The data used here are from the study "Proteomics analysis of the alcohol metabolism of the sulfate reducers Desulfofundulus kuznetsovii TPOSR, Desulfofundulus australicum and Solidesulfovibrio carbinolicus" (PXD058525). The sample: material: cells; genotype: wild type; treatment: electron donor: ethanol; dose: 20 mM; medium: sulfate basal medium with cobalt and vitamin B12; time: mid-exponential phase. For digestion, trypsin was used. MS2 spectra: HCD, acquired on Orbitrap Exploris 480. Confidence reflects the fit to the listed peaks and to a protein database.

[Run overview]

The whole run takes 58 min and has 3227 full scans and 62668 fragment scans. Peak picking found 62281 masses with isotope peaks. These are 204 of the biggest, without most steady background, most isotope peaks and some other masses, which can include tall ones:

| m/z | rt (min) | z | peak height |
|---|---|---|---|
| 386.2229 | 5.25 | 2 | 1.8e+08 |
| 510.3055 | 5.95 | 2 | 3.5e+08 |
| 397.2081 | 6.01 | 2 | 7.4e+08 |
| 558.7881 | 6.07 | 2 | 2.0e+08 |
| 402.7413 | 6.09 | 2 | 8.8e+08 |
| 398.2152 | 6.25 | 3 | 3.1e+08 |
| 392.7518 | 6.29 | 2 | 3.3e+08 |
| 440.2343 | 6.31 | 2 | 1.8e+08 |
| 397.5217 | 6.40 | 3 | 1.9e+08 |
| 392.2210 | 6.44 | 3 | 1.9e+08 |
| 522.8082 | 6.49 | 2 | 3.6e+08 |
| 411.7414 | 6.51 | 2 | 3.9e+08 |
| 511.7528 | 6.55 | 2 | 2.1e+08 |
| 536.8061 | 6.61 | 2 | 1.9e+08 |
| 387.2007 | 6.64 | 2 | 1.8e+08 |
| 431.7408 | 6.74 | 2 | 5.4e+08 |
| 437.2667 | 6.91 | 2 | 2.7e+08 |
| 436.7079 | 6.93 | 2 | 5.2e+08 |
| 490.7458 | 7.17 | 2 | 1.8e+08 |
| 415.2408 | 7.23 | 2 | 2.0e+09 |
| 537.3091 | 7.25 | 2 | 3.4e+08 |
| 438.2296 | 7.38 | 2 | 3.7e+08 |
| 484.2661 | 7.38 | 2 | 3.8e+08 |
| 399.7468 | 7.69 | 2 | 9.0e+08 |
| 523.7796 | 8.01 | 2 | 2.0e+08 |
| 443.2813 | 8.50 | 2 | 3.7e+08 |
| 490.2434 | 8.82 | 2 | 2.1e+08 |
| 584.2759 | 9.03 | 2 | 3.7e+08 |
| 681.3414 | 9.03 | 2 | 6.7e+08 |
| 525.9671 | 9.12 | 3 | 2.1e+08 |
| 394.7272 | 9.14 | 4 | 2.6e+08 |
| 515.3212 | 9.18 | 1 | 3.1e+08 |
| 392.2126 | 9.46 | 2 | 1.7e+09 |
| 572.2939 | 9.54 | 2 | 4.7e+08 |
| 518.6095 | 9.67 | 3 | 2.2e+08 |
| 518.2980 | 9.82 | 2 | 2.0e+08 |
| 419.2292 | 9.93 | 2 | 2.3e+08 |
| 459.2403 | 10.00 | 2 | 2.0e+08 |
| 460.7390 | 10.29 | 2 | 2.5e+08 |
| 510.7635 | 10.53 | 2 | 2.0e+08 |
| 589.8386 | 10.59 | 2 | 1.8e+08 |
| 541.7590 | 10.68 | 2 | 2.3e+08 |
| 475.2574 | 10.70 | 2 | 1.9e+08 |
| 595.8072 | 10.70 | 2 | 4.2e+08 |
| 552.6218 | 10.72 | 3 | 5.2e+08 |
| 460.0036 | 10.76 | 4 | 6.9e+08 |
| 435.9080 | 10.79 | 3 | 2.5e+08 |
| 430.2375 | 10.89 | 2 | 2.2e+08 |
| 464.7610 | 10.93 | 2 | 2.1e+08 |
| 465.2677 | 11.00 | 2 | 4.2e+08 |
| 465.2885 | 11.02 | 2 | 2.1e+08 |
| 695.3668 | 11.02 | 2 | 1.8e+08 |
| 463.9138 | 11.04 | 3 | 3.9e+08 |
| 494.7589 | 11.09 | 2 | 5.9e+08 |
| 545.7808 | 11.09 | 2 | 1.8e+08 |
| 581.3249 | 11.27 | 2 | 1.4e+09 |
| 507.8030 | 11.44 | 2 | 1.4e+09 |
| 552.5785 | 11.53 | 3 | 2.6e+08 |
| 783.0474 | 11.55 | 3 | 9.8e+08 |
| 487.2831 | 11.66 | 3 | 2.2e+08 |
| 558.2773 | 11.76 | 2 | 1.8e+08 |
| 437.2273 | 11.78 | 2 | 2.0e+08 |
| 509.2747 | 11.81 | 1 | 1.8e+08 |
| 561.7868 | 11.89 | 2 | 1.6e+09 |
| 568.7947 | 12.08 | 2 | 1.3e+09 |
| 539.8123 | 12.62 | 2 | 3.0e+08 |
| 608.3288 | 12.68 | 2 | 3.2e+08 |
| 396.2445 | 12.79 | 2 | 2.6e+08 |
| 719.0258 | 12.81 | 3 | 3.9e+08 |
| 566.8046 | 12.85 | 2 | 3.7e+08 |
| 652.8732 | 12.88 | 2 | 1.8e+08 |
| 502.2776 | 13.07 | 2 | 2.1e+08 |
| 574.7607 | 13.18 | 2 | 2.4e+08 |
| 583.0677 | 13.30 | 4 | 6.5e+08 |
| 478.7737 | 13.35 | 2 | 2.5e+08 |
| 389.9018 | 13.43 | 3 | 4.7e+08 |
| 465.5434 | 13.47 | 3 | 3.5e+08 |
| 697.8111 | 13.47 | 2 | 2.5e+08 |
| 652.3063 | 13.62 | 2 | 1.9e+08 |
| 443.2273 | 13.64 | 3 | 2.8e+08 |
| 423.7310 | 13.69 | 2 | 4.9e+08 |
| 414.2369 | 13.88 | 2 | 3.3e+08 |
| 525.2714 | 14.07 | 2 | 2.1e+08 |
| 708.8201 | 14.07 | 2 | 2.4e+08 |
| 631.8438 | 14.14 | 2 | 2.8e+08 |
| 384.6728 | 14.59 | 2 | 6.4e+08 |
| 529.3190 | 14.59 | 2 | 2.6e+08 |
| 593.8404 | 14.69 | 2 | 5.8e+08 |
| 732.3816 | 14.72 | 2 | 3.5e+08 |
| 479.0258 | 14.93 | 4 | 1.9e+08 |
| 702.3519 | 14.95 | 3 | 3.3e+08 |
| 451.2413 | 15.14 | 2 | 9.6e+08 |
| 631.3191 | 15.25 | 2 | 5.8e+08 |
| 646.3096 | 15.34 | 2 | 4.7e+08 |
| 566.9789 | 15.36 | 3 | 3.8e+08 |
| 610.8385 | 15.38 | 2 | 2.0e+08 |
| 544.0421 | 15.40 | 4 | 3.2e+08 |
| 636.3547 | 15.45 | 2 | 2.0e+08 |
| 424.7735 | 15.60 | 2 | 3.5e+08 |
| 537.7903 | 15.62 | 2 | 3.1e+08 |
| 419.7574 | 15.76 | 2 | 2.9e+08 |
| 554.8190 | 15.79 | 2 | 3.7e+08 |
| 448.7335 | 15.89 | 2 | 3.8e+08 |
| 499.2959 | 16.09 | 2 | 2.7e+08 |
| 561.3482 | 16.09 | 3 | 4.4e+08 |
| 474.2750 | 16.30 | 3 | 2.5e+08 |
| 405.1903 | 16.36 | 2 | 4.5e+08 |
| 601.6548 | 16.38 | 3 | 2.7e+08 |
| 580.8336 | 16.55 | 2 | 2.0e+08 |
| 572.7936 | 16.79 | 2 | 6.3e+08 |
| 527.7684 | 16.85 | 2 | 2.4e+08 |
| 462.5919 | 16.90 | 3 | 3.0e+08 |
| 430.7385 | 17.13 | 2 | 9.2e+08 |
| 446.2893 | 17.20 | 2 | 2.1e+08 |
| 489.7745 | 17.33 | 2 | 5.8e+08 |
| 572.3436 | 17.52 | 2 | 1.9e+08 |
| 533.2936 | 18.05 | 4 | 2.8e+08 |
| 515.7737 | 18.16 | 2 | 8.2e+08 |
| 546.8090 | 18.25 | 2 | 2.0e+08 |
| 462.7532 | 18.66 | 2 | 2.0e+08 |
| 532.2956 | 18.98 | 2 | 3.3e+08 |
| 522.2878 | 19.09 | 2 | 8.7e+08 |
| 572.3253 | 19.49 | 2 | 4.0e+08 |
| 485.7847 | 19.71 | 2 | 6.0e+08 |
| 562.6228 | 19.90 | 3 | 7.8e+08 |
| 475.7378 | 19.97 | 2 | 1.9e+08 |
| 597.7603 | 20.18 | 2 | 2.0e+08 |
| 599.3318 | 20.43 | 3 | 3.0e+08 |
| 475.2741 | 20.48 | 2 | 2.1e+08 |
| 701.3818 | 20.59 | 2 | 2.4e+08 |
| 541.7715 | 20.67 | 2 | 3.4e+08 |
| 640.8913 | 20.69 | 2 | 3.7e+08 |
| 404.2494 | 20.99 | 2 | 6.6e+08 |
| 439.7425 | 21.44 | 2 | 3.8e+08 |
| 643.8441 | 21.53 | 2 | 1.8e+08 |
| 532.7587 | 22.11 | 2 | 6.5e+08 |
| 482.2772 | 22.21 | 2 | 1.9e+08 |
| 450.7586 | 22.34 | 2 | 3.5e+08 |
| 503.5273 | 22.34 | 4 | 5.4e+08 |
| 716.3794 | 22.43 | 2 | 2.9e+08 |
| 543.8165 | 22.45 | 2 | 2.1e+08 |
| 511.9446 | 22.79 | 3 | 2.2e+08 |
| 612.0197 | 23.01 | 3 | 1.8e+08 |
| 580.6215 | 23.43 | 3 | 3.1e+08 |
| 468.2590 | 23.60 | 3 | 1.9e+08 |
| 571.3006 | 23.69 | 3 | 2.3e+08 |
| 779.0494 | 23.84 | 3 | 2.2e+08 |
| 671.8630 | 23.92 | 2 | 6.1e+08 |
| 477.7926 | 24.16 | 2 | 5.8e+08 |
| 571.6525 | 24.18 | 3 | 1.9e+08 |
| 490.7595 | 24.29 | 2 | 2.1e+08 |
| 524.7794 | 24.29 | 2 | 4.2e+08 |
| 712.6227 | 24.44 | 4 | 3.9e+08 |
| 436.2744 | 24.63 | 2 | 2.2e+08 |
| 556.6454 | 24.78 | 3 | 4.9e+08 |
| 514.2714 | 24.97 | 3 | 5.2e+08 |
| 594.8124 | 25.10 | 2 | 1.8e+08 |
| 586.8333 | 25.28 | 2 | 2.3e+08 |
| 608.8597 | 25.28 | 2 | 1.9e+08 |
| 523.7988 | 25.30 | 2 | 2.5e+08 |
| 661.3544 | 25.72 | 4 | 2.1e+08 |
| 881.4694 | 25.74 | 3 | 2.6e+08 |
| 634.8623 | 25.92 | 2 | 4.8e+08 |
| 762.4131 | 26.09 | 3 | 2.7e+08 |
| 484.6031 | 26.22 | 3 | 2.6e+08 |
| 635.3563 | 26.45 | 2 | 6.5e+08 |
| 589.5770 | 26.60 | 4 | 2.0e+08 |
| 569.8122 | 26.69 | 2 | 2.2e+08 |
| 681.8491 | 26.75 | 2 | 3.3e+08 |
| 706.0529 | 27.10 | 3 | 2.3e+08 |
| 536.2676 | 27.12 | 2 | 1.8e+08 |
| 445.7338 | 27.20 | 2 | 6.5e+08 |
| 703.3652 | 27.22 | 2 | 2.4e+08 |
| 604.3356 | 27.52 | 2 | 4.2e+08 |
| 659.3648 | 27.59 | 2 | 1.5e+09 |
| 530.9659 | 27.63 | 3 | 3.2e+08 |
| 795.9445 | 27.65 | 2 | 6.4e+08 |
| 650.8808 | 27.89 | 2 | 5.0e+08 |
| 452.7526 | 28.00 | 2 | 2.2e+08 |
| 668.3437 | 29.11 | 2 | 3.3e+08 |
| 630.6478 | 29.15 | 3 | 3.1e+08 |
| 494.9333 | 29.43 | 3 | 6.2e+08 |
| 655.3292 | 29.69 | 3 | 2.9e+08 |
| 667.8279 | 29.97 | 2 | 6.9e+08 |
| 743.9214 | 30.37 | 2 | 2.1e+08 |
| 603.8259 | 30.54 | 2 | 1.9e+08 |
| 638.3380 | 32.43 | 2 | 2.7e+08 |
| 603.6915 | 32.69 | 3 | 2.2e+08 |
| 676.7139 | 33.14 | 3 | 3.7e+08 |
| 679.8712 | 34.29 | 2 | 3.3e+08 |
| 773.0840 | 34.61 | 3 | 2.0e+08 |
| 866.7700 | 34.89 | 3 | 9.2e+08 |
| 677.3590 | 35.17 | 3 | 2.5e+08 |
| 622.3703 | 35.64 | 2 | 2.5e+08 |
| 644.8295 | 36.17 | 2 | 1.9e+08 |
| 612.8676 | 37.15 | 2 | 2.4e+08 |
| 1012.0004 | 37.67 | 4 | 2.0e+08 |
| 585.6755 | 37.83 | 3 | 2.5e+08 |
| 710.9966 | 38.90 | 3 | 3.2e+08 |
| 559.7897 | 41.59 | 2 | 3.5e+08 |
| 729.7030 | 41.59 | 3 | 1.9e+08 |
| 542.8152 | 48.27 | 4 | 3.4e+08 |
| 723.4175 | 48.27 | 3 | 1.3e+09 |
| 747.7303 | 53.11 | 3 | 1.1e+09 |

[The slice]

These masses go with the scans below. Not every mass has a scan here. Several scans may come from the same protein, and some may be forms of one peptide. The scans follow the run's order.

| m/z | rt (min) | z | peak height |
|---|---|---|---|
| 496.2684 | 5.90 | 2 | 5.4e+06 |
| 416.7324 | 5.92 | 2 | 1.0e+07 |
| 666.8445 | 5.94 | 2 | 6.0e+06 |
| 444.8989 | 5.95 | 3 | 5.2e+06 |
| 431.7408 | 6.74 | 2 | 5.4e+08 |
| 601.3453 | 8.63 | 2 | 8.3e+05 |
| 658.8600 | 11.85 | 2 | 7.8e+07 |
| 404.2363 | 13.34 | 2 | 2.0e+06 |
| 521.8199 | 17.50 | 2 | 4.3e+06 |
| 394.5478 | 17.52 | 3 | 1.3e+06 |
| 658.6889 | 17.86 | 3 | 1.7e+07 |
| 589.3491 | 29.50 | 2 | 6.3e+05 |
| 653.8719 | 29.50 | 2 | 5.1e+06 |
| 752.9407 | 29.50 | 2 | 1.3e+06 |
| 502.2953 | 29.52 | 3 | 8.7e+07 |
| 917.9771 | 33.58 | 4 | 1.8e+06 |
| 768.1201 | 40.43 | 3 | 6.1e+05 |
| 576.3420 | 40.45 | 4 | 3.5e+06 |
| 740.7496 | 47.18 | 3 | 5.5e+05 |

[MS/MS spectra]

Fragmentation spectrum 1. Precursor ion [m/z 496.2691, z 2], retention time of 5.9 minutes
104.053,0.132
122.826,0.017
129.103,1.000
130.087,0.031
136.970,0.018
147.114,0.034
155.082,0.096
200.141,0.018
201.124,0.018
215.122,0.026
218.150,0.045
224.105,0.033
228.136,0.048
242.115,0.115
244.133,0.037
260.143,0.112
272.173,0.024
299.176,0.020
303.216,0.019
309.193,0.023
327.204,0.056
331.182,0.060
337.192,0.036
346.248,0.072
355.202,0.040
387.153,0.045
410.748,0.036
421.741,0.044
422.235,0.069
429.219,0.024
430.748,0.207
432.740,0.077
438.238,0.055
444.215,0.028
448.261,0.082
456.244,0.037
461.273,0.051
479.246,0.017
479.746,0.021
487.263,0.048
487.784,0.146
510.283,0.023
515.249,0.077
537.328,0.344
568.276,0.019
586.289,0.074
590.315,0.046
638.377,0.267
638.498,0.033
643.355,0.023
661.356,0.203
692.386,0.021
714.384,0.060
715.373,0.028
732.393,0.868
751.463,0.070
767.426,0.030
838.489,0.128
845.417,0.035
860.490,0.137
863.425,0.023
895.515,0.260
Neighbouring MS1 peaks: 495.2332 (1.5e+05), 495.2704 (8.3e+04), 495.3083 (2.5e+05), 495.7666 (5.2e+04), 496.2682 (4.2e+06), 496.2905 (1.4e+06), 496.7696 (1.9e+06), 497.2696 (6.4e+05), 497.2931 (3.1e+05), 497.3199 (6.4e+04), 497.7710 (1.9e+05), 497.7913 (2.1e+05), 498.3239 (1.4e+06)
Annotation: 104.053 (M immonium), 129.103 (y_1-H2O), 130.087 (y_1-NH3), 147.114 (y_1), 200.141 (y_2-H2O), 201.124 (y_2-NH3), 218.150 (y_2), 260.143 (b_2), 331.182 (b_3), 346.248 (y_3), 387.153 (AAED internal), 421.741 (y_8-H2O 2+), 422.235 (y_8-NH3 2+), 430.748 (y_8 2+), 444.215 (AEDK internal), 461.273 (y_4), 487.263 (prec-H2O 2+), 590.315 (y_5), 643.355 (y_6-H2O), 661.356 (y_6), 714.384 (y_7-H2O), 715.373 (y_7-NH3), 732.393 (y_7), 845.417 (b_8), 860.490 (y_8)
Plausible peptides:
- MKAAEDKAK - 99%
Protein: Uncharacterized protein (C3Y92_17685, A0A4P6HQB5, Solidesulfovibrio carbinolicus)

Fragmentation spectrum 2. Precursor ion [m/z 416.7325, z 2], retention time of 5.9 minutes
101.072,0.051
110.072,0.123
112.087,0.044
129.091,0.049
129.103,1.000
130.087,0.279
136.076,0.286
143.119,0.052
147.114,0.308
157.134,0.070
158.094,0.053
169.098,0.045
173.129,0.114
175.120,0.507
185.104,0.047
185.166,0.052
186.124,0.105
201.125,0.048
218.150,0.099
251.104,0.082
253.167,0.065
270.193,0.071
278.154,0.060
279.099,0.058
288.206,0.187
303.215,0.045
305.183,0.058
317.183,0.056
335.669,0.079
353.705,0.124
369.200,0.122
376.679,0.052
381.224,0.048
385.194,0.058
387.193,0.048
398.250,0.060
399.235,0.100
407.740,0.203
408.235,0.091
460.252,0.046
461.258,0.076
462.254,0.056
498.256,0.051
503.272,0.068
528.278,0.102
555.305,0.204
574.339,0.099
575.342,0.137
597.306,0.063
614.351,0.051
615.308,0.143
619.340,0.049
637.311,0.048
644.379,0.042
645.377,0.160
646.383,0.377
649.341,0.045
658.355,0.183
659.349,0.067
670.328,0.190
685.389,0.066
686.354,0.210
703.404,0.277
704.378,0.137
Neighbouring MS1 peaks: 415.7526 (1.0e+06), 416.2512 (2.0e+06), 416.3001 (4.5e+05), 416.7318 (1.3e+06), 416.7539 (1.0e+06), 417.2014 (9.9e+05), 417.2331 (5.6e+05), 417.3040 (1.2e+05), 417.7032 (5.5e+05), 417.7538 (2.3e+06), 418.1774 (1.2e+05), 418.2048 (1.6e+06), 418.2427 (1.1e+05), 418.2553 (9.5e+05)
Annotation: 112.087 (R-NH3 immonium), 129.103 (y_1-H2O), 130.087 (y_1-NH3), 147.114 (y_1), 201.125 (y_2-NH3), 218.150 (y_2), 253.167 (b_2-NH3), 270.193 (b_2), 305.183 (y_3), 381.224 (b_3-H2O), 399.235 (b_3), 528.278 (b_4), 597.306 (b_5-H2O), 615.308 (b_5), 658.355 (a_6), 686.354 (b_6)
Plausible peptides:
- RLEESAK - 98%
Protein: Uncharacterized protein (C3Y92_17685, A0A4P6HQB5, Solidesulfovibrio carbinolicus)

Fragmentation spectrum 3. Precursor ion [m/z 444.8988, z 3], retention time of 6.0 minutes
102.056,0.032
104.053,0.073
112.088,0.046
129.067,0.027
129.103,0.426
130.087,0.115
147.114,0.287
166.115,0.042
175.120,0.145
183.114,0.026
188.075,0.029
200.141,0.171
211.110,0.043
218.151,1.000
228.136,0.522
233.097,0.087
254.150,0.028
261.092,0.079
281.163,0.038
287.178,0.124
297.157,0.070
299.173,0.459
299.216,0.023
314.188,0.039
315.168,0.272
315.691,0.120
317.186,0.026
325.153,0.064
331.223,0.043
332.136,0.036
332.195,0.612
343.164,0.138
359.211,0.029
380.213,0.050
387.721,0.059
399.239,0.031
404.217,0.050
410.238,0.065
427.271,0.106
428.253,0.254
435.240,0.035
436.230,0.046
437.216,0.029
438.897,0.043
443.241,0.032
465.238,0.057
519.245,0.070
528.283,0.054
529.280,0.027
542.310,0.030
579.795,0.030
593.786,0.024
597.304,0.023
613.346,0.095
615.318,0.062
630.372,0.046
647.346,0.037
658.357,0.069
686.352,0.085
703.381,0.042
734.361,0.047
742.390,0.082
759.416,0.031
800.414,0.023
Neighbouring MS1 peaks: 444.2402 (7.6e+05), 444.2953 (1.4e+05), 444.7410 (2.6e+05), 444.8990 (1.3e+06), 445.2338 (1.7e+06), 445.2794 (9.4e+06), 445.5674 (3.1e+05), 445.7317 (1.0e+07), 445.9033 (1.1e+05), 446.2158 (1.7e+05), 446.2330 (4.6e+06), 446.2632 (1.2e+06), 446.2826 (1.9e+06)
Against scan 2, the neutral mass is about 500.22 Da heavier. Recurring here: scan 2's b_3, b_4, b_5, b_6 and y_1.
Annotation: 102.056 (E immonium), 112.088 (R-NH3 immonium), 129.103 (y_1-H2O), 130.087 (y_1-NH3), 147.114 (y_1), 315.168 (y_3-H2O), 399.239 (b_3), 404.217 (y_4), 438.897 (prec-H2O 3+), 465.238 (b_8 2+), 519.245 (y_5), 528.283 (b_4), 529.280 (b_10 2+), 579.795 (y_11-H2O 2+), 593.786 (b_11 2+), 597.304 (b_5-H2O), 615.318 (b_5), 647.346 (y_6), 658.357 (a_6), 686.352 (b_6)
Plausible peptides:
- RLEESAKDAGEK - 99%
Protein: Uncharacterized protein (C3Y92_17685, A0A4P6HQB5, Solidesulfovibrio carbinolicus)

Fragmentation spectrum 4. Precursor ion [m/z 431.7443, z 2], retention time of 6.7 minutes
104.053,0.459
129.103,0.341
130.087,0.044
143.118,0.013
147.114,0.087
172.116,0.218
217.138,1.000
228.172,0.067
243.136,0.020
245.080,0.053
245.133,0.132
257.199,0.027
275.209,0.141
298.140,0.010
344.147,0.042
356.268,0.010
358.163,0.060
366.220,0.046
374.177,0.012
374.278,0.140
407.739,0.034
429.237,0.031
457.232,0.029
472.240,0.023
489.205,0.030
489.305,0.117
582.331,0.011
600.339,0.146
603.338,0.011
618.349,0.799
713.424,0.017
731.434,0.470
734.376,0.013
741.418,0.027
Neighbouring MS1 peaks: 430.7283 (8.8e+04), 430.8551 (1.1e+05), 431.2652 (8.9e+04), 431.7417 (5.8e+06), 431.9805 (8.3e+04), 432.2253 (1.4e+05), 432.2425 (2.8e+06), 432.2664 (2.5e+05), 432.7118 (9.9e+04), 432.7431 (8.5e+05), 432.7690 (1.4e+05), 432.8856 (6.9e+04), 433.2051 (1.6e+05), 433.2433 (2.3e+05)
Annotation: 104.053 (M immonium), 129.103 (y_1-H2O), 130.087 (y_1-NH3), 147.114 (y_1), 217.138 (a_2), 228.172 (VK internal), 243.136 (IE internal), 245.080 (ED internal), 245.133 (b_2), 257.199 (y_2-H2O), 275.209 (y_2), 344.147 (EDV internal), 356.268 (y_3-H2O), 358.163 (IED internal), 366.220 (y_6 2+), 374.177 (b_3), 374.278 (y_3), 457.232 (IEDV internal), 472.240 (EDVK internal), 489.205 (b_4), 489.305 (y_4), 600.339 (y_5-H2O), 618.349 (y_5), 713.424 (y_6-H2O), 731.434 (y_6)
Plausible peptides:
- MIEDVKK - 90%
Protein: Uncharacterized protein (C3Y92_17685, A0A4P6HQB5, Solidesulfovibrio carbinolicus)

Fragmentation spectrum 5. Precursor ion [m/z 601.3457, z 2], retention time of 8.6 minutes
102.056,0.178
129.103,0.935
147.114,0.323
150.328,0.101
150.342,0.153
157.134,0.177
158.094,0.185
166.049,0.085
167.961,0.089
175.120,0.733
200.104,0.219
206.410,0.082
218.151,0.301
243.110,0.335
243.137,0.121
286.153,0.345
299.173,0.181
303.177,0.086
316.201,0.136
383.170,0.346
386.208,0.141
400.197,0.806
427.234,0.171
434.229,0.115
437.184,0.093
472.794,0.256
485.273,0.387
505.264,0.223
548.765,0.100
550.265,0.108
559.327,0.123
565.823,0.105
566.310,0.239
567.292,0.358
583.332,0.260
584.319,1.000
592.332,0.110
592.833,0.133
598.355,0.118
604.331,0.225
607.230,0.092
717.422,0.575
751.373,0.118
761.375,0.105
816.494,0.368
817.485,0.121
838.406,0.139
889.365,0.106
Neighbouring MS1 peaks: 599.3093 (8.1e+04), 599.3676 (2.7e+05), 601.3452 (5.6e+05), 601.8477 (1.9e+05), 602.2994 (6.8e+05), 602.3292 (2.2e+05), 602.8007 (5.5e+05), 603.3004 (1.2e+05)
Annotation: 102.056 (E immonium), 129.103 (y_1-H2O), 147.114 (y_1), 218.151 (y_2), 386.208 (b_4), 434.229 (y_4), 472.794 (y_9 2+), 485.273 (b_5), 505.264 (y_5), 565.823 (y_11 2+), 592.332 (prec-H2O 2+), 592.833 (prec-NH3 2+), 598.355 (b_6), 604.331 (y_6), 717.422 (y_7), 816.494 (y_8)
Plausible peptides:
- AGEKVIVASEAK - 99%
Protein: Uncharacterized protein (C3Y92_17685, A0A4P6HQB5, Solidesulfovibrio carbinolicus)

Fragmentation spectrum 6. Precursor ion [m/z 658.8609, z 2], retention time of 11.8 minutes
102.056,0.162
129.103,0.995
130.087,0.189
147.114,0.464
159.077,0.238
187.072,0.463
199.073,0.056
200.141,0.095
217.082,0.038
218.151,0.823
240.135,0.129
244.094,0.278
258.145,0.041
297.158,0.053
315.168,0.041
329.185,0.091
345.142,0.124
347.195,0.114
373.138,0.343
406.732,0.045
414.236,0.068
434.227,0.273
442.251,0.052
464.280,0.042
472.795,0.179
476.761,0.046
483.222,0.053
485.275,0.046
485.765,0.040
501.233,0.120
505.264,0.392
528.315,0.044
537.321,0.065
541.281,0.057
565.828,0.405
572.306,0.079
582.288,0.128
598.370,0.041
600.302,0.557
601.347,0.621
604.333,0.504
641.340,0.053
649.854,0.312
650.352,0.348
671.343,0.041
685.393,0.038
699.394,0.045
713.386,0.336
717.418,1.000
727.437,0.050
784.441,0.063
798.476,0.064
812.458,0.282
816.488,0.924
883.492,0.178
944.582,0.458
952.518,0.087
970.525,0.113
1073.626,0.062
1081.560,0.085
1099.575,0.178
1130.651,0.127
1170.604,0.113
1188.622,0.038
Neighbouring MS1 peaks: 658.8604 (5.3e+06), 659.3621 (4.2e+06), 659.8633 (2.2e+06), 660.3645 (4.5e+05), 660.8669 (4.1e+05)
Relative to scan 5, the neutral mass is about 115.03 Da heavier. Shared peaks include scan 5's y_2, y_4, y_5, y_6, y_7, y_8, y_9 2+ and y_11 2+. Moved by the same mass: that scan's b_4 to 501.233 (b_5 here), b_5 to 600.302 (b_6 here), b_6 to 713.386 (b_7 here).
Annotation: 102.056 (E immonium), 129.103 (y_1-H2O), 130.087 (y_1-NH3), 147.114 (y_1), 159.077 (a_2), 187.072 (b_2), 199.073 (SE-H2O internal), 200.141 (y_2-H2O), 217.082 (SE internal), 218.151 (y_2), 240.135 (EK-H2O internal), 244.094 (b_3), 258.145 (EK internal), 297.158 (GEK-H2O internal), 315.168 (GEK internal), 329.185 (y_3-H2O), 345.142 (a_4), 347.195 (y_3), 373.138 (b_4), 406.732 (b_8 2+), 414.236 (GEKV internal), 434.227 (y_4), 442.251 (b_9 2+), 464.280 (y_9-NH3 2+), 472.795 (y_9 2+), 476.761 (b_10-H2O 2+), 483.222 (b_5-H2O), 485.765 (b_10 2+), 501.233 (b_5), 505.264 (y_5), 528.315 (y_10-H2O 2+), 537.321 (y_10 2+), 541.281 (b_11-H2O 2+), 565.828 (y_11 2+), 572.306 (a_6), 582.288 (b_6-H2O), 600.302 (b_6), 601.347 (y_12 2+), 604.333 (y_6), 649.854 (prec-H2O 2+), 650.352 (prec-NH3 2+), 685.393 (a_7), 713.386 (b_7), 717.418 (y_7), 798.476 (y_8-H2O), 812.458 (b_8), 816.488 (y_8), 883.492 (b_9), 944.582 (y_9), 952.518 (b_10-H2O), 970.525 (b_10), 1073.626 (y_10), 1081.560 (b_11-H2O), 1099.575 (b_11), 1130.651 (y_11), 1170.604 (b_12)
Plausible peptides:
- DAGEKVIVASEAK - 99%
Protein: Uncharacterized protein (C3Y92_17685, A0A4P6HQB5, Solidesulfovibrio carbinolicus)

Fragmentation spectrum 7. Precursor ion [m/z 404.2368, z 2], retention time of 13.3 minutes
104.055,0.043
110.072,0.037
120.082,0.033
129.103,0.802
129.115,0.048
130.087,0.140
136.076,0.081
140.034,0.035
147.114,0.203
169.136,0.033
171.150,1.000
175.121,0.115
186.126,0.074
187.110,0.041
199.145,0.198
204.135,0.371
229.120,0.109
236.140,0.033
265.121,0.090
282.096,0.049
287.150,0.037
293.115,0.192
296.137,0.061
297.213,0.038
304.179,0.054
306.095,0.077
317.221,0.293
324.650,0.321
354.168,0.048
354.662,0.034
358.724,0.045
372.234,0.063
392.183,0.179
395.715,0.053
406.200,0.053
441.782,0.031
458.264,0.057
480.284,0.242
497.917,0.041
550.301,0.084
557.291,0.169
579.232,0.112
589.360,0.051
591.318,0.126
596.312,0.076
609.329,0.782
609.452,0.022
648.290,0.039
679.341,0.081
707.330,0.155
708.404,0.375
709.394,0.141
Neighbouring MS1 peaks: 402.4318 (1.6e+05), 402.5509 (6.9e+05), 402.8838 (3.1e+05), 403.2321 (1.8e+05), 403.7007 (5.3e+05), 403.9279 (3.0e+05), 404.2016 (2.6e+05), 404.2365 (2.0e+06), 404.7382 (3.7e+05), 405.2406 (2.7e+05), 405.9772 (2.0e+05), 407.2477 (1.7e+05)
Annotation: 129.103 (y_1-H2O), 130.087 (y_1-NH3), 136.076 (Y immonium), 147.114 (y_1), 171.150 (a_2), 186.126 (y_2-H2O), 187.110 (y_2-NH3), 199.145 (b_2), 204.135 (y_2), 229.120 (VE internal), 265.121 (EY-CO internal), 293.115 (EY internal), 317.221 (y_3), 392.183 (VEY internal), 406.200 (EYI internal), 480.284 (y_4), 591.318 (y_5-H2O), 609.329 (y_5), 708.404 (y_6)
Plausible peptides:
- VVEYIGK - 99%
Protein: Uncharacterized protein (C3Y92_17685, A0A4P6HQB5, Solidesulfovibrio carbinolicus)

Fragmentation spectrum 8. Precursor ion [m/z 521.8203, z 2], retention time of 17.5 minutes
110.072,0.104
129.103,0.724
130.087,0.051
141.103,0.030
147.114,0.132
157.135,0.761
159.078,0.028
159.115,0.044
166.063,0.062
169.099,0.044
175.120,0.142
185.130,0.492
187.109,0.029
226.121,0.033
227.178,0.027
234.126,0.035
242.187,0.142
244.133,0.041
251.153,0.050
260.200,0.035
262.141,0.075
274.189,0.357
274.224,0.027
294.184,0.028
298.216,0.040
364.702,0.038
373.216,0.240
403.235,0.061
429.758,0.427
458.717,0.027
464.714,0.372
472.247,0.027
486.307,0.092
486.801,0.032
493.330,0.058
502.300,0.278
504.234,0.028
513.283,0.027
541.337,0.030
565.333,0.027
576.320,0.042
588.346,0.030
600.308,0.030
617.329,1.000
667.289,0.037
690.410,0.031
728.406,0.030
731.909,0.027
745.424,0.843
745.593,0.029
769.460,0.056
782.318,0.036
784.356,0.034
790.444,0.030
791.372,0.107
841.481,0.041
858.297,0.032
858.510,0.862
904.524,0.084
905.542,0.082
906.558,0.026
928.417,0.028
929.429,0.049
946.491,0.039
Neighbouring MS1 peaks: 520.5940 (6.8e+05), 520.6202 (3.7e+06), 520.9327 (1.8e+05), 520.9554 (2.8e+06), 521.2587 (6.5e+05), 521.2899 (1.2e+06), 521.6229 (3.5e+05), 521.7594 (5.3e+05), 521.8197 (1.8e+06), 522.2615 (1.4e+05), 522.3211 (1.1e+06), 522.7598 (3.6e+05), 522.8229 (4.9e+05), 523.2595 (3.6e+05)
Annotation: 157.135 (a_2), 175.120 (y_1), 185.130 (b_2), 227.178 (IL internal), 242.187 (LK internal), 244.133 (KD internal), 274.189 (y_2), 298.216 (b_3), 364.702 (y_6-NH3 2+), 373.216 (y_6 2+), 403.235 (y_3), 429.758 (y_7 2+), 502.300 (y_4), 541.337 (b_5), 600.308 (y_5-NH3), 617.329 (y_5), 745.424 (y_6), 841.481 (y_7-NH3), 858.510 (y_7)
Plausible peptides:
- AILKDVEVR - 99%
Protein: Uncharacterized protein (C3Y92_17685, A0A4P6HQB5, Solidesulfovibrio carbinolicus)

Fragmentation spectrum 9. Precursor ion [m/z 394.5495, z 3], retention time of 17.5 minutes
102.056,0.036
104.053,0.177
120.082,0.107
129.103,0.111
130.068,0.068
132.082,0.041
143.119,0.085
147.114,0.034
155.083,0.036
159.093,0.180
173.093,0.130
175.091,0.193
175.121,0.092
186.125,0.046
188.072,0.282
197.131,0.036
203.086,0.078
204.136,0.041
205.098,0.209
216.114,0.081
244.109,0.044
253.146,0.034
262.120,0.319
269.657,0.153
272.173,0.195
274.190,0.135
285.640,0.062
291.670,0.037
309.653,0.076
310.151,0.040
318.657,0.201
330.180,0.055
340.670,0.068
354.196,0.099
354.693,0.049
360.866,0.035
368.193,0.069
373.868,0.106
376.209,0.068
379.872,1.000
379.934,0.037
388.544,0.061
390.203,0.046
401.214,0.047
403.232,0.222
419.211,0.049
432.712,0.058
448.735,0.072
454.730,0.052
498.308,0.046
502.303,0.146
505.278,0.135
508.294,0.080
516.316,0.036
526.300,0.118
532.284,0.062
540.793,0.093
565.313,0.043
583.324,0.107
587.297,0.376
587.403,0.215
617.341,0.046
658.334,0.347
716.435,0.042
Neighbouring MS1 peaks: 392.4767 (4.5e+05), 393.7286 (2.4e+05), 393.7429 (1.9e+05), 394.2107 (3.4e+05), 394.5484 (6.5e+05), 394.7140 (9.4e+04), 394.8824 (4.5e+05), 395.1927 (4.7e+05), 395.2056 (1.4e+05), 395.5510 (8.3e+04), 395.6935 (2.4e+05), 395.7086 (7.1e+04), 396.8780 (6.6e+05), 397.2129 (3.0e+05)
Against scan 8, the neutral mass is about 139.00 Da heavier. The peaks in common include scan 8's y_1, y_2, y_3 and y_4.
Annotation: 102.056 (E immonium), 155.083 (b_2-H2O), 173.093 (b_2), 175.121 (y_1), 274.190 (y_2), 340.670 (b_6 2+), 360.866 (y_9 3+), 388.544 (prec-H2O 3+), 390.203 (b_7 2+), 403.232 (y_3), 448.735 (y_7 2+), 454.730 (b_8 2+), 502.303 (y_4), 505.278 (y_8 2+), 532.284 (y_9-NH3 2+), 540.793 (y_9 2+)
Plausible peptides:
- TAILKDVEVR plus a potassium ion in place of a proton (+37.956 Da), site not determined - 90%
Protein: Uncharacterized protein (C3Y92_17685, A0A4P6HQB5, Solidesulfovibrio carbinolicus)

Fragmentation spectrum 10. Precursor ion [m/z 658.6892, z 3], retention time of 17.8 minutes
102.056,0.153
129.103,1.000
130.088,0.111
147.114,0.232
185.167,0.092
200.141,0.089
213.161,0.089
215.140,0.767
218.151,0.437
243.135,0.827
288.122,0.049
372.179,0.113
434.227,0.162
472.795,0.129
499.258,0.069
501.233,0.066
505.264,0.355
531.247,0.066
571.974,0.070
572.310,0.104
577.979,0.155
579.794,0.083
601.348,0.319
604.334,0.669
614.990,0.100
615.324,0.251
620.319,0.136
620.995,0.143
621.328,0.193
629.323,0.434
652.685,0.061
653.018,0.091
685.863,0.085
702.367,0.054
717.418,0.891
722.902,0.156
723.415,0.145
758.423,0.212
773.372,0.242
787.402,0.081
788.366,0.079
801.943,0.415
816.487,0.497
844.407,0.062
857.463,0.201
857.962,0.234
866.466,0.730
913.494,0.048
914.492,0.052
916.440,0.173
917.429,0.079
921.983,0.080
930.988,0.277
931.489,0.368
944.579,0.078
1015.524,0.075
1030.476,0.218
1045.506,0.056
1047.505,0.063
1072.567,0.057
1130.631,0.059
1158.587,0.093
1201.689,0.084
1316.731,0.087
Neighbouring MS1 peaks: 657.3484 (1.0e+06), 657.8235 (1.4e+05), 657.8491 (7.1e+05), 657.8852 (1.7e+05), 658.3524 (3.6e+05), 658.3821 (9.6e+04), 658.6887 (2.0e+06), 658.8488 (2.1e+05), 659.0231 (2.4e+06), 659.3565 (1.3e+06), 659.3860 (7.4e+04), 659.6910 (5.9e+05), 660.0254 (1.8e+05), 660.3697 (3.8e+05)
Relative to scan 6, this peptide measures about 657.34 Da heavier. The peaks in common include scan 6's y_4, y_5, y_6, y_7, y_8, y_9, y_9 2+ and y_12 2+. Moved by the same mass: scan 6's b_2 to 844.407 (b_8 here), b_4 to 1030.476 (b_10 here).
Annotation: 102.056 (E immonium), 129.103 (y_1-H2O), 130.088 (y_1-NH3), 147.114 (y_1), 185.167 (VI-CO internal), 200.141 (y_2-H2O), 213.161 (VI internal), 215.140 (a_2), 218.151 (y_2), 243.135 (b_2), 288.122 (ESA internal), 372.179 (b_3), 434.227 (y_4), 472.795 (y_9 2+), 505.264 (y_5), 577.979 (y_17 3+), 579.794 (b_11 2+), 601.348 (y_12 2+), 604.334 (y_6), 620.319 (b_12-H2O 2+), 620.995 (y_18 3+), 621.328 (y_18 3+ 13C), 629.323 (b_12 2+), 652.685 (prec-H2O 3+), 653.018 (prec-NH3 3+), 685.863 (b_13 2+), 717.418 (y_7), 722.902 (y_14 2+), 758.423 (y_15 2+), 773.372 (b_7), 801.943 (y_16 2+), 816.487 (y_8), 844.407 (b_8), 857.463 (y_17-H2O 2+), 857.962 (y_17-H2O 2+ 13C), 866.466 (y_17 2+), 921.983 (y_18-H2O 2+), 930.988 (y_18 2+), 931.489 (y_18 2+ 13C), 944.579 (y_9), 1030.476 (b_10), 1201.689 (y_12)
Plausible peptides:
- LEESAKDAGEKVIVASEAK - 99%
Protein: Uncharacterized protein (C3Y92_17685, A0A4P6HQB5, Solidesulfovibrio carbinolicus)

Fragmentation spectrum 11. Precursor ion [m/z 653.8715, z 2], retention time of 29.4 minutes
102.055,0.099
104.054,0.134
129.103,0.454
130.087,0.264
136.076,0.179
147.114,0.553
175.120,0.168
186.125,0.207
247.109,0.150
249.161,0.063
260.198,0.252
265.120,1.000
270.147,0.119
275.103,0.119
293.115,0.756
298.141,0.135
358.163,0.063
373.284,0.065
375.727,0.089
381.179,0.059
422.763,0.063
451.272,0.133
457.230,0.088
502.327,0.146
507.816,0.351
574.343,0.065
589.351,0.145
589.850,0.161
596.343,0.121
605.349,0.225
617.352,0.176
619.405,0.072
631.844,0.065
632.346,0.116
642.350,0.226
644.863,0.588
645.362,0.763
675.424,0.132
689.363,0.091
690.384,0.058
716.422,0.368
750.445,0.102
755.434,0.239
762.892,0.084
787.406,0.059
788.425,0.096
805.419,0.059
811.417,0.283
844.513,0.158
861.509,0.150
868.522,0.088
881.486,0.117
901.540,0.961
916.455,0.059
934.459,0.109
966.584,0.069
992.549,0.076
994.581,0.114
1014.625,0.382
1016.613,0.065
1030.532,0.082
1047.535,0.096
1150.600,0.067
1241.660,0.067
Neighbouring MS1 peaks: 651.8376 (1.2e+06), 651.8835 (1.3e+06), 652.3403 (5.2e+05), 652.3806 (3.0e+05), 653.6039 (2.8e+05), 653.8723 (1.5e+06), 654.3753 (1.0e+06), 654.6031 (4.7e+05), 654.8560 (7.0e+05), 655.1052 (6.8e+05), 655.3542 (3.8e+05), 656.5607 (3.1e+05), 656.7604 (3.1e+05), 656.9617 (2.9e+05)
Annotation: 102.055 (a_1), 129.103 (y_1-H2O), 130.087 (y_1-NH3), 136.076 (Y immonium), 147.114 (y_1), 186.125 (GK internal), 260.198 (y_2), 265.120 (a_2), 275.103 (b_2-H2O), 293.115 (b_2), 358.163 (DEL internal), 373.284 (y_3), 422.763 (y_7 2+), 451.272 (y_8 2+), 457.230 (VDEL internal), 502.327 (y_4), 507.816 (y_9 2+), 589.351 (y_10 2+), 589.850 (y_10 2+ 13C), 617.352 (y_5), 644.863 (prec-H2O 2+), 645.362 (prec-NH3 2+), 690.384 (b_6), 716.422 (y_6), 787.406 (b_7-H2O), 805.419 (b_7), 844.513 (y_7), 901.540 (y_8), 916.455 (b_8-H2O), 934.459 (b_8), 1014.625 (y_9), 1047.535 (b_9)
Plausible peptides:
- EYIGKVDELLK - 99%
Protein: Uncharacterized protein (C3Y92_17685, A0A4P6HQB5, Solidesulfovibrio carbinolicus)

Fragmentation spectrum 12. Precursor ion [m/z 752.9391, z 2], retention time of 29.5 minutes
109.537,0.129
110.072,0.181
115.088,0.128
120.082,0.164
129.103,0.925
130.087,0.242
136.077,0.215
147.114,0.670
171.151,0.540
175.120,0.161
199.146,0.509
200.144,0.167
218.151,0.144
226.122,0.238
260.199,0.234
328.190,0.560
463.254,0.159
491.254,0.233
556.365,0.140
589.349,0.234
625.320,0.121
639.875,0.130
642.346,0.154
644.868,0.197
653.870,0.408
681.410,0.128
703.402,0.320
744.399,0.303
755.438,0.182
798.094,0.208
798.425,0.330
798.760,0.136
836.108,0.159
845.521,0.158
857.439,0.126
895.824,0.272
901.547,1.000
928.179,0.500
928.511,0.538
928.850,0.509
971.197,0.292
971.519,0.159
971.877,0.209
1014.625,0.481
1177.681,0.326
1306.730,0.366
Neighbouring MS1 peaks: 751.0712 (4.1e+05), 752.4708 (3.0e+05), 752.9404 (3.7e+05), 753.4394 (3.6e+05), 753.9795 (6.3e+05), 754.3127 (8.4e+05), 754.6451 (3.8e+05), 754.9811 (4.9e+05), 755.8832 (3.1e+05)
Against scan 11, this peptide measures about 198.14 Da heavier. The two peak together, so the shorter may have broken off the longer in the ion source. Recurring here: scan 11's y_1, y_2, y_8, y_9 and y_10 2+. Shifted by that mass: that scan's b_2 to 491.254 (b_4 here).
Annotation: 129.103 (y_1-H2O), 130.087 (y_1-NH3), 136.077 (Y immonium), 147.114 (y_1), 171.151 (a_2), 199.146 (b_2), 260.199 (y_2), 328.190 (b_3), 491.254 (b_4), 589.349 (y_10 2+), 644.868 (y_11-H2O 2+), 653.870 (y_11 2+), 703.402 (y_12 2+), 901.547 (y_8), 1014.625 (y_9), 1177.681 (y_10), 1306.730 (y_11)
Plausible peptides:
- VVEYIGKVDELLK - 99%
Protein: Uncharacterized protein (C3Y92_17685, A0A4P6HQB5, Solidesulfovibrio carbinolicus)

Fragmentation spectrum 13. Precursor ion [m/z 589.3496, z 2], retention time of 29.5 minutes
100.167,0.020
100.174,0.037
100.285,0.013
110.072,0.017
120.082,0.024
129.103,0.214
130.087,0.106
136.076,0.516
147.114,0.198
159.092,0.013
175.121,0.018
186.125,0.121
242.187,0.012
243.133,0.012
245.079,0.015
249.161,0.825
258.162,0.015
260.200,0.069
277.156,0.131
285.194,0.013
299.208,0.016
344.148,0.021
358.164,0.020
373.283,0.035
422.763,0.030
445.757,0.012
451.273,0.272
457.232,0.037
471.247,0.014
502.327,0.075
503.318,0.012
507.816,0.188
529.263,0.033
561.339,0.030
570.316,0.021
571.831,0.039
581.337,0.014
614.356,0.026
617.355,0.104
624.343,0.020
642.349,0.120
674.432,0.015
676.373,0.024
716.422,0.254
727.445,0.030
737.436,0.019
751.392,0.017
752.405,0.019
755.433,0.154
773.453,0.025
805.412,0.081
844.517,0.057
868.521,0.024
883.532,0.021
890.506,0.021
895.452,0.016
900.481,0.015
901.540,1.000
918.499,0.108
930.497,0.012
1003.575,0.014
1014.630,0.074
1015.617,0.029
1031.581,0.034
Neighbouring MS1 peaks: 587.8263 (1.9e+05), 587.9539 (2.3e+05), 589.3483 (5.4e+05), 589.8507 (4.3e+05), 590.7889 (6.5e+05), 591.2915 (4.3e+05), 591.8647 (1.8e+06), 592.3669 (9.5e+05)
Against scan 11, this peptide measures about 129.04 Da lighter. The two peak together, so the shorter may have broken off the longer in the ion source. Shared peaks include that scan's y_5, y_6, y_7, y_7 2+, y_8, y_8 2+, y_9 and y_9 2+. Moved by the same mass: that scan's b_6 to 561.339 (b_5 here), b_7 to 676.373 (b_6 here), b_8 to 805.412 (b_7 here), b_9 to 918.499 (b_8 here).
Annotation: 129.103 (y_1-H2O), 130.087 (y_1-NH3), 136.076 (Y immonium), 147.114 (y_1), 186.125 (GK internal), 242.187 (y_2-H2O), 243.133 (EL internal), 245.079 (DE internal), 249.161 (a_2), 260.200 (y_2), 277.156 (b_2), 285.194 (GKV internal), 299.208 (IGK internal), 344.148 (VDE internal), 358.164 (DEL internal), 373.283 (y_3), 422.763 (y_7 2+), 451.273 (y_8 2+), 457.232 (VDEL internal), 471.247 (DELL internal), 502.327 (y_4), 507.816 (y_9 2+), 561.339 (b_5), 617.355 (y_5), 676.373 (b_6), 716.422 (y_6), 805.412 (b_7), 844.517 (y_7), 883.532 (y_8-H2O), 890.506 (a_8), 900.481 (b_8-H2O), 901.540 (y_8), 918.499 (b_8), 1014.630 (y_9), 1031.581 (b_9)
Plausible peptides:
- YIGKVDELLK - 99%
Protein: Uncharacterized protein (C3Y92_17685, A0A4P6HQB5, Solidesulfovibrio carbinolicus)

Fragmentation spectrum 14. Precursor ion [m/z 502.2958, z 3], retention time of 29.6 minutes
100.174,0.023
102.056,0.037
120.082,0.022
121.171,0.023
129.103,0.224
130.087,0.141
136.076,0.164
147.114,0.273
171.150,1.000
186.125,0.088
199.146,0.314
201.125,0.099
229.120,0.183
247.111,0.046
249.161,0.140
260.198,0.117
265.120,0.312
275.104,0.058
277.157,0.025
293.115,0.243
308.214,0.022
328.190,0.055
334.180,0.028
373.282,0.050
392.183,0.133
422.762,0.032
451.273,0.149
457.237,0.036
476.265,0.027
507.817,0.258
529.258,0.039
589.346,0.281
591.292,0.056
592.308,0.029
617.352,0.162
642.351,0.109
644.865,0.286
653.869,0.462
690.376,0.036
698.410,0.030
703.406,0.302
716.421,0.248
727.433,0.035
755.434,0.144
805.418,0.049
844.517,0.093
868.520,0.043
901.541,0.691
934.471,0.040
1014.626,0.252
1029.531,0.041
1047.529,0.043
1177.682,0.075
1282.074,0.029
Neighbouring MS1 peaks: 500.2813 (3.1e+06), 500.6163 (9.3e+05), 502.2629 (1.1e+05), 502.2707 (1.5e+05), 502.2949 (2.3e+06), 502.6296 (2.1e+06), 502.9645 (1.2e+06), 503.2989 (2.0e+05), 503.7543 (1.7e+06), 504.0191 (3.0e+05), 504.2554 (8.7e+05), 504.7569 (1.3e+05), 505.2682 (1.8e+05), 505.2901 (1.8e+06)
The same neutral mass as scan 12, in a different charge state and at about the same time. The peaks in common include that scan's y_1, y_2, y_8, y_9, y_10, y_10 2+, y_11 2+ and y_12 2+.
Annotation: 102.056 (E immonium), 129.103 (y_1-H2O), 130.087 (y_1-NH3), 136.076 (Y immonium), 147.114 (y_1), 171.150 (a_2), 186.125 (GK internal), 199.146 (b_2), 201.125 (VE-CO internal), 229.120 (VE internal), 249.161 (YI-CO internal), 260.198 (y_2), 265.120 (EY-CO internal), 275.104 (EY-H2O internal), 277.157 (YI internal), 293.115 (EY internal), 328.190 (b_3), 334.180 (YIG internal), 373.282 (y_3), 392.183 (VEY internal), 422.762 (y_7 2+), 451.273 (y_8 2+), 507.817 (y_9 2+), 589.346 (y_10 2+), 617.352 (y_5), 644.865 (y_11-H2O 2+), 653.869 (y_11 2+), 698.410 (y_6-H2O), 703.406 (y_12 2+), 716.421 (y_6), 844.517 (y_7), 901.541 (y_8), 1014.626 (y_9), 1177.682 (y_10)
Plausible peptides:
- VVEYIGKVDELLK - 99%
Protein: Uncharacterized protein (C3Y92_17685, A0A4P6HQB5, Solidesulfovibrio carbinolicus)

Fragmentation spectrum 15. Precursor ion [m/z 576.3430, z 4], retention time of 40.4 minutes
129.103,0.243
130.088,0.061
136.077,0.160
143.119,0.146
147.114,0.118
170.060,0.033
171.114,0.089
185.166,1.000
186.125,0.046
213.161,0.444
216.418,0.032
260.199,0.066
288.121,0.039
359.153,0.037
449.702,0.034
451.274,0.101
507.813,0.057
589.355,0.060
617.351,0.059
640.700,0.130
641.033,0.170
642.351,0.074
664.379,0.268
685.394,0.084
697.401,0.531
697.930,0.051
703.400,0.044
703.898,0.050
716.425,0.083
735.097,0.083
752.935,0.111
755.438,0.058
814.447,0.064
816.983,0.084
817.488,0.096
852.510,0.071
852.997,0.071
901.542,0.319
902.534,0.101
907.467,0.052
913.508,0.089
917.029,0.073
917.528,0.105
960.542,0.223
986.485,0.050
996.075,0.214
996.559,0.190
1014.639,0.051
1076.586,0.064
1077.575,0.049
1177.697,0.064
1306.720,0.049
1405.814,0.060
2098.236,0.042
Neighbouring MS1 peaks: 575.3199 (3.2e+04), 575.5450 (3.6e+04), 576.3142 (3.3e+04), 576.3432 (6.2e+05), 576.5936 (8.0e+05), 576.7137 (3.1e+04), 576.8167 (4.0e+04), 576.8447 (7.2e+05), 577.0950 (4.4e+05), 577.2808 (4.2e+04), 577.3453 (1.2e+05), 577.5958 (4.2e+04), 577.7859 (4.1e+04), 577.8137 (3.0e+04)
Against scan 14, the neutral mass is about 797.48 Da heavier. The peaks in common include that scan's y_6, y_8, y_8 2+, y_9, y_9 2+, y_10, y_10 2+ and y_12 2+.
Annotation: 129.103 (y_1-H2O), 130.088 (y_1-NH3), 136.077 (Y immonium), 143.119 (VA-CO internal), 147.114 (y_1), 171.114 (VA internal), 185.166 (a_2), 186.125 (GK internal), 213.161 (b_2), 260.199 (y_2), 288.121 (ASE internal), 451.274 (y_8 2+), 507.813 (y_9 2+), 589.355 (y_10 2+), 617.351 (y_5), 640.700 (y_17 3+), 641.033 (y_17 3+ 13C), 664.379 (y_18 3+), 697.401 (y_19 3+), 703.400 (y_12 2+), 703.898 (y_12 2+ 13C), 716.425 (y_6), 735.097 (y_20 3+), 752.935 (y_13 2+), 816.983 (y_14 2+), 817.488 (y_14 2+ 13C), 852.510 (y_15 2+), 901.542 (y_8), 917.029 (y_16 2+), 917.528 (y_16 2+ 13C), 960.542 (y_17 2+), 996.075 (y_18 2+), 1014.639 (y_9), 1177.697 (y_10), 1306.720 (y_11), 1405.814 (y_12)
Plausible peptides:
- VIVASEAKVVEYIGKVDELLK - 99%
Protein: Uncharacterized protein (C3Y92_17685, A0A4P6HQB5, Solidesulfovibrio carbinolicus)

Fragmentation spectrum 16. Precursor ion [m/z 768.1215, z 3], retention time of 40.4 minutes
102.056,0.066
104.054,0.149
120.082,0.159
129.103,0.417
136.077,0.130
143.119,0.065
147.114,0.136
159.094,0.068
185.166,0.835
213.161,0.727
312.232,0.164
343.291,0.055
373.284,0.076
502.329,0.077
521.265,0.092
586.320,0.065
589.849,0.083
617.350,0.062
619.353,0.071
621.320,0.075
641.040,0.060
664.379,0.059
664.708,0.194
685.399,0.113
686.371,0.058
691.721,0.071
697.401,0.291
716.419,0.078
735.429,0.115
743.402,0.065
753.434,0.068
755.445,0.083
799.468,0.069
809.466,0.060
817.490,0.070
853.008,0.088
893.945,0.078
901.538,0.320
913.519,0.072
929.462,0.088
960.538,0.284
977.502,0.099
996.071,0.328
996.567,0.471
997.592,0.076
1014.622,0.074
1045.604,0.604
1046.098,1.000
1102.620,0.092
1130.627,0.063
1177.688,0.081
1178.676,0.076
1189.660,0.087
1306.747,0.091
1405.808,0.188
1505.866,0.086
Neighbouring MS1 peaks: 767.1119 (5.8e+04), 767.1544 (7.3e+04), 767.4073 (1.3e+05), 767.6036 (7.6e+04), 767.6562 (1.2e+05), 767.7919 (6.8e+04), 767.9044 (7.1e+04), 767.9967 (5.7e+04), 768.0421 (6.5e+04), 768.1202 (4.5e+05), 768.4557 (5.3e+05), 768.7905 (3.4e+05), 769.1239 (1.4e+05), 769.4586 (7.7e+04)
Same neutral mass as scan 15, in a different charge state and at about the same time. Shared peaks include scan 15's y_9, y_10, y_11, y_12, y_17 2+, y_18 2+, y_18 3+ and y_19 3+.
Annotation: 102.056 (E immonium), 129.103 (y_1-H2O), 136.077 (Y immonium), 147.114 (y_1), 185.166 (a_2), 213.161 (b_2), 312.232 (b_3), 373.284 (y_3), 502.329 (y_4), 617.350 (y_5), 664.379 (y_18 3+), 697.401 (y_19 3+), 716.419 (y_6), 901.538 (y_8), 960.538 (y_17 2+), 996.071 (y_18 2+), 996.567 (y_18 2+ 13C), 997.592 (y_9-NH3), 1014.622 (y_9), 1045.604 (y_19 2+), 1046.098 (y_19 2+ 13C), 1177.688 (y_10), 1306.747 (y_11), 1405.808 (y_12)
Plausible peptides:
- VIVASEAKVVEYIGKVDELLK - 99%
Protein: Uncharacterized protein (C3Y92_17685, A0A4P6HQB5, Solidesulfovibrio carbinolicus)

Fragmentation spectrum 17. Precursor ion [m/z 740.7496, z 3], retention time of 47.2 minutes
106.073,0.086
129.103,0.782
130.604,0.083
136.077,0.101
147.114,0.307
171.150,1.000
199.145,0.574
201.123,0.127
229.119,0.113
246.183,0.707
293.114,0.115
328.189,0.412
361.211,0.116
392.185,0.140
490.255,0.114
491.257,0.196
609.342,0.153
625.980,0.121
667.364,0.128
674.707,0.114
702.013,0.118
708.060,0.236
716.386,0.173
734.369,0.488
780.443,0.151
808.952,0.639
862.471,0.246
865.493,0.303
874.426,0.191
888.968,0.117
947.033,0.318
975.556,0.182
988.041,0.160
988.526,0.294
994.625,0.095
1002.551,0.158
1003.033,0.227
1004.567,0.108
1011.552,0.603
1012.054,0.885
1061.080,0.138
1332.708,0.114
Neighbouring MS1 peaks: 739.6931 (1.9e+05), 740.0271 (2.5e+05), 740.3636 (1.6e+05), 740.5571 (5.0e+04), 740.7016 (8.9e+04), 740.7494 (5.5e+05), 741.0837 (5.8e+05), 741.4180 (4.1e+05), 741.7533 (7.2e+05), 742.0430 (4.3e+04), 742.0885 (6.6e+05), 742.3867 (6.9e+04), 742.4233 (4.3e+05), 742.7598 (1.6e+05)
Against scan 14, this peptide measures about 715.36 Da heavier. The peaks in common include that scan's b_2, b_3 and y_1. Shifted by that mass, divided by the ion's charge: scan 14's y_2 to 975.556 (y_8 here), y_5 to 1332.708 (y_11 here), y_7 2+ to 780.443 (y_13 2+ here), y_8 2+ to 808.952 (y_14 2+ here), y_9 2+ to 865.493 (y_15 2+ here).
Annotation: 129.103 (y_1-H2O), 136.077 (Y immonium), 147.114 (y_1), 171.150 (a_2), 199.145 (b_2), 201.123 (VE-CO internal), 229.119 (VE internal), 246.183 (y_2), 293.114 (EY internal), 328.189 (b_3), 361.211 (y_3), 392.185 (VEY internal), 490.255 (y_4), 491.257 (b_4), 609.342 (y_10 2+), 716.386 (y_12 2+), 734.369 (y_6), 780.443 (y_13 2+), 808.952 (y_14 2+), 862.471 (y_7), 865.493 (y_15 2+), 947.033 (y_16 2+), 975.556 (y_8), 988.041 (b_17 2+), 1002.551 (y_17-H2O 2+), 1003.033 (y_17-NH3 2+), 1011.552 (y_17 2+), 1012.054 (y_17 2+ 13C), 1061.080 (y_18 2+), 1332.708 (y_11)
Plausible peptides:
- VVEYIGKVDELLKMIEDVK - 99%
Protein: Uncharacterized protein (C3Y92_17685, A0A4P6HQB5, Solidesulfovibrio carbinolicus)

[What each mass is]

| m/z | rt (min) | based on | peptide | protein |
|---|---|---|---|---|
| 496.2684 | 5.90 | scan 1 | MKAAEDKAK | Uncharacterized protein (A0A4P6HQB5) |
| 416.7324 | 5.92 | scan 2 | RLEESAK | Uncharacterized protein (A0A4P6HQB5) |
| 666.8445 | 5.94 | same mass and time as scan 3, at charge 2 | RLEESAKDAGEK | Uncharacterized protein (A0A4P6HQB5) |
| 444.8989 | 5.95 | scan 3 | RLEESAKDAGEK | Uncharacterized protein (A0A4P6HQB5) |
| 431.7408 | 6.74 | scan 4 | MIEDVKK | Uncharacterized protein (A0A4P6HQB5) |
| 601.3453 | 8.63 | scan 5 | AGEKVIVASEAK | Uncharacterized protein (A0A4P6HQB5) |
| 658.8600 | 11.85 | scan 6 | DAGEKVIVASEAK | Uncharacterized protein (A0A4P6HQB5) |
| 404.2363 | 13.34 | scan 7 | VVEYIGK | Uncharacterized protein (A0A4P6HQB5) |
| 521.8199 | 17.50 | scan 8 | AILKDVEVR | Uncharacterized protein (A0A4P6HQB5) |
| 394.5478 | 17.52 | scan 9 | TAILKDVEVR with a potassium ion in place of a proton (+37.956 Da) (unlocalised) | Uncharacterized protein (A0A4P6HQB5) |
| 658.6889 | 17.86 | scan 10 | LEESAKDAGEKVIVASEAK | Uncharacterized protein (A0A4P6HQB5) |
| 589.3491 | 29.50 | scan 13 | YIGKVDELLK | Uncharacterized protein (A0A4P6HQB5) |
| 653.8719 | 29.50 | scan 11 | EYIGKVDELLK | Uncharacterized protein (A0A4P6HQB5) |
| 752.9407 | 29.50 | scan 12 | VVEYIGKVDELLK | Uncharacterized protein (A0A4P6HQB5) |
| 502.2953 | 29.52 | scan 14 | VVEYIGKVDELLK | Uncharacterized protein (A0A4P6HQB5) |
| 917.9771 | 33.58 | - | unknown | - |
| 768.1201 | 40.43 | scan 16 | VIVASEAKVVEYIGKVDELLK | Uncharacterized protein (A0A4P6HQB5) |
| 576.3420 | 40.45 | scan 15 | VIVASEAKVVEYIGKVDELLK | Uncharacterized protein (A0A4P6HQB5) |
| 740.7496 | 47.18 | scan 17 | VVEYIGKVDELLKMIEDVK | Uncharacterized protein (A0A4P6HQB5) |

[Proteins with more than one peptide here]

- Scans 1, 2, 3, 4, 5, 6, 7, 8, 9, 10, 11, 12, 13, 14, 15, 16 and 17: 15 peptides of Uncharacterized protein (C3Y92_17685, A0A4P6HQB5, Solidesulfovibrio carbinolicus). These scans cover residues 124-182 of its 229 residues.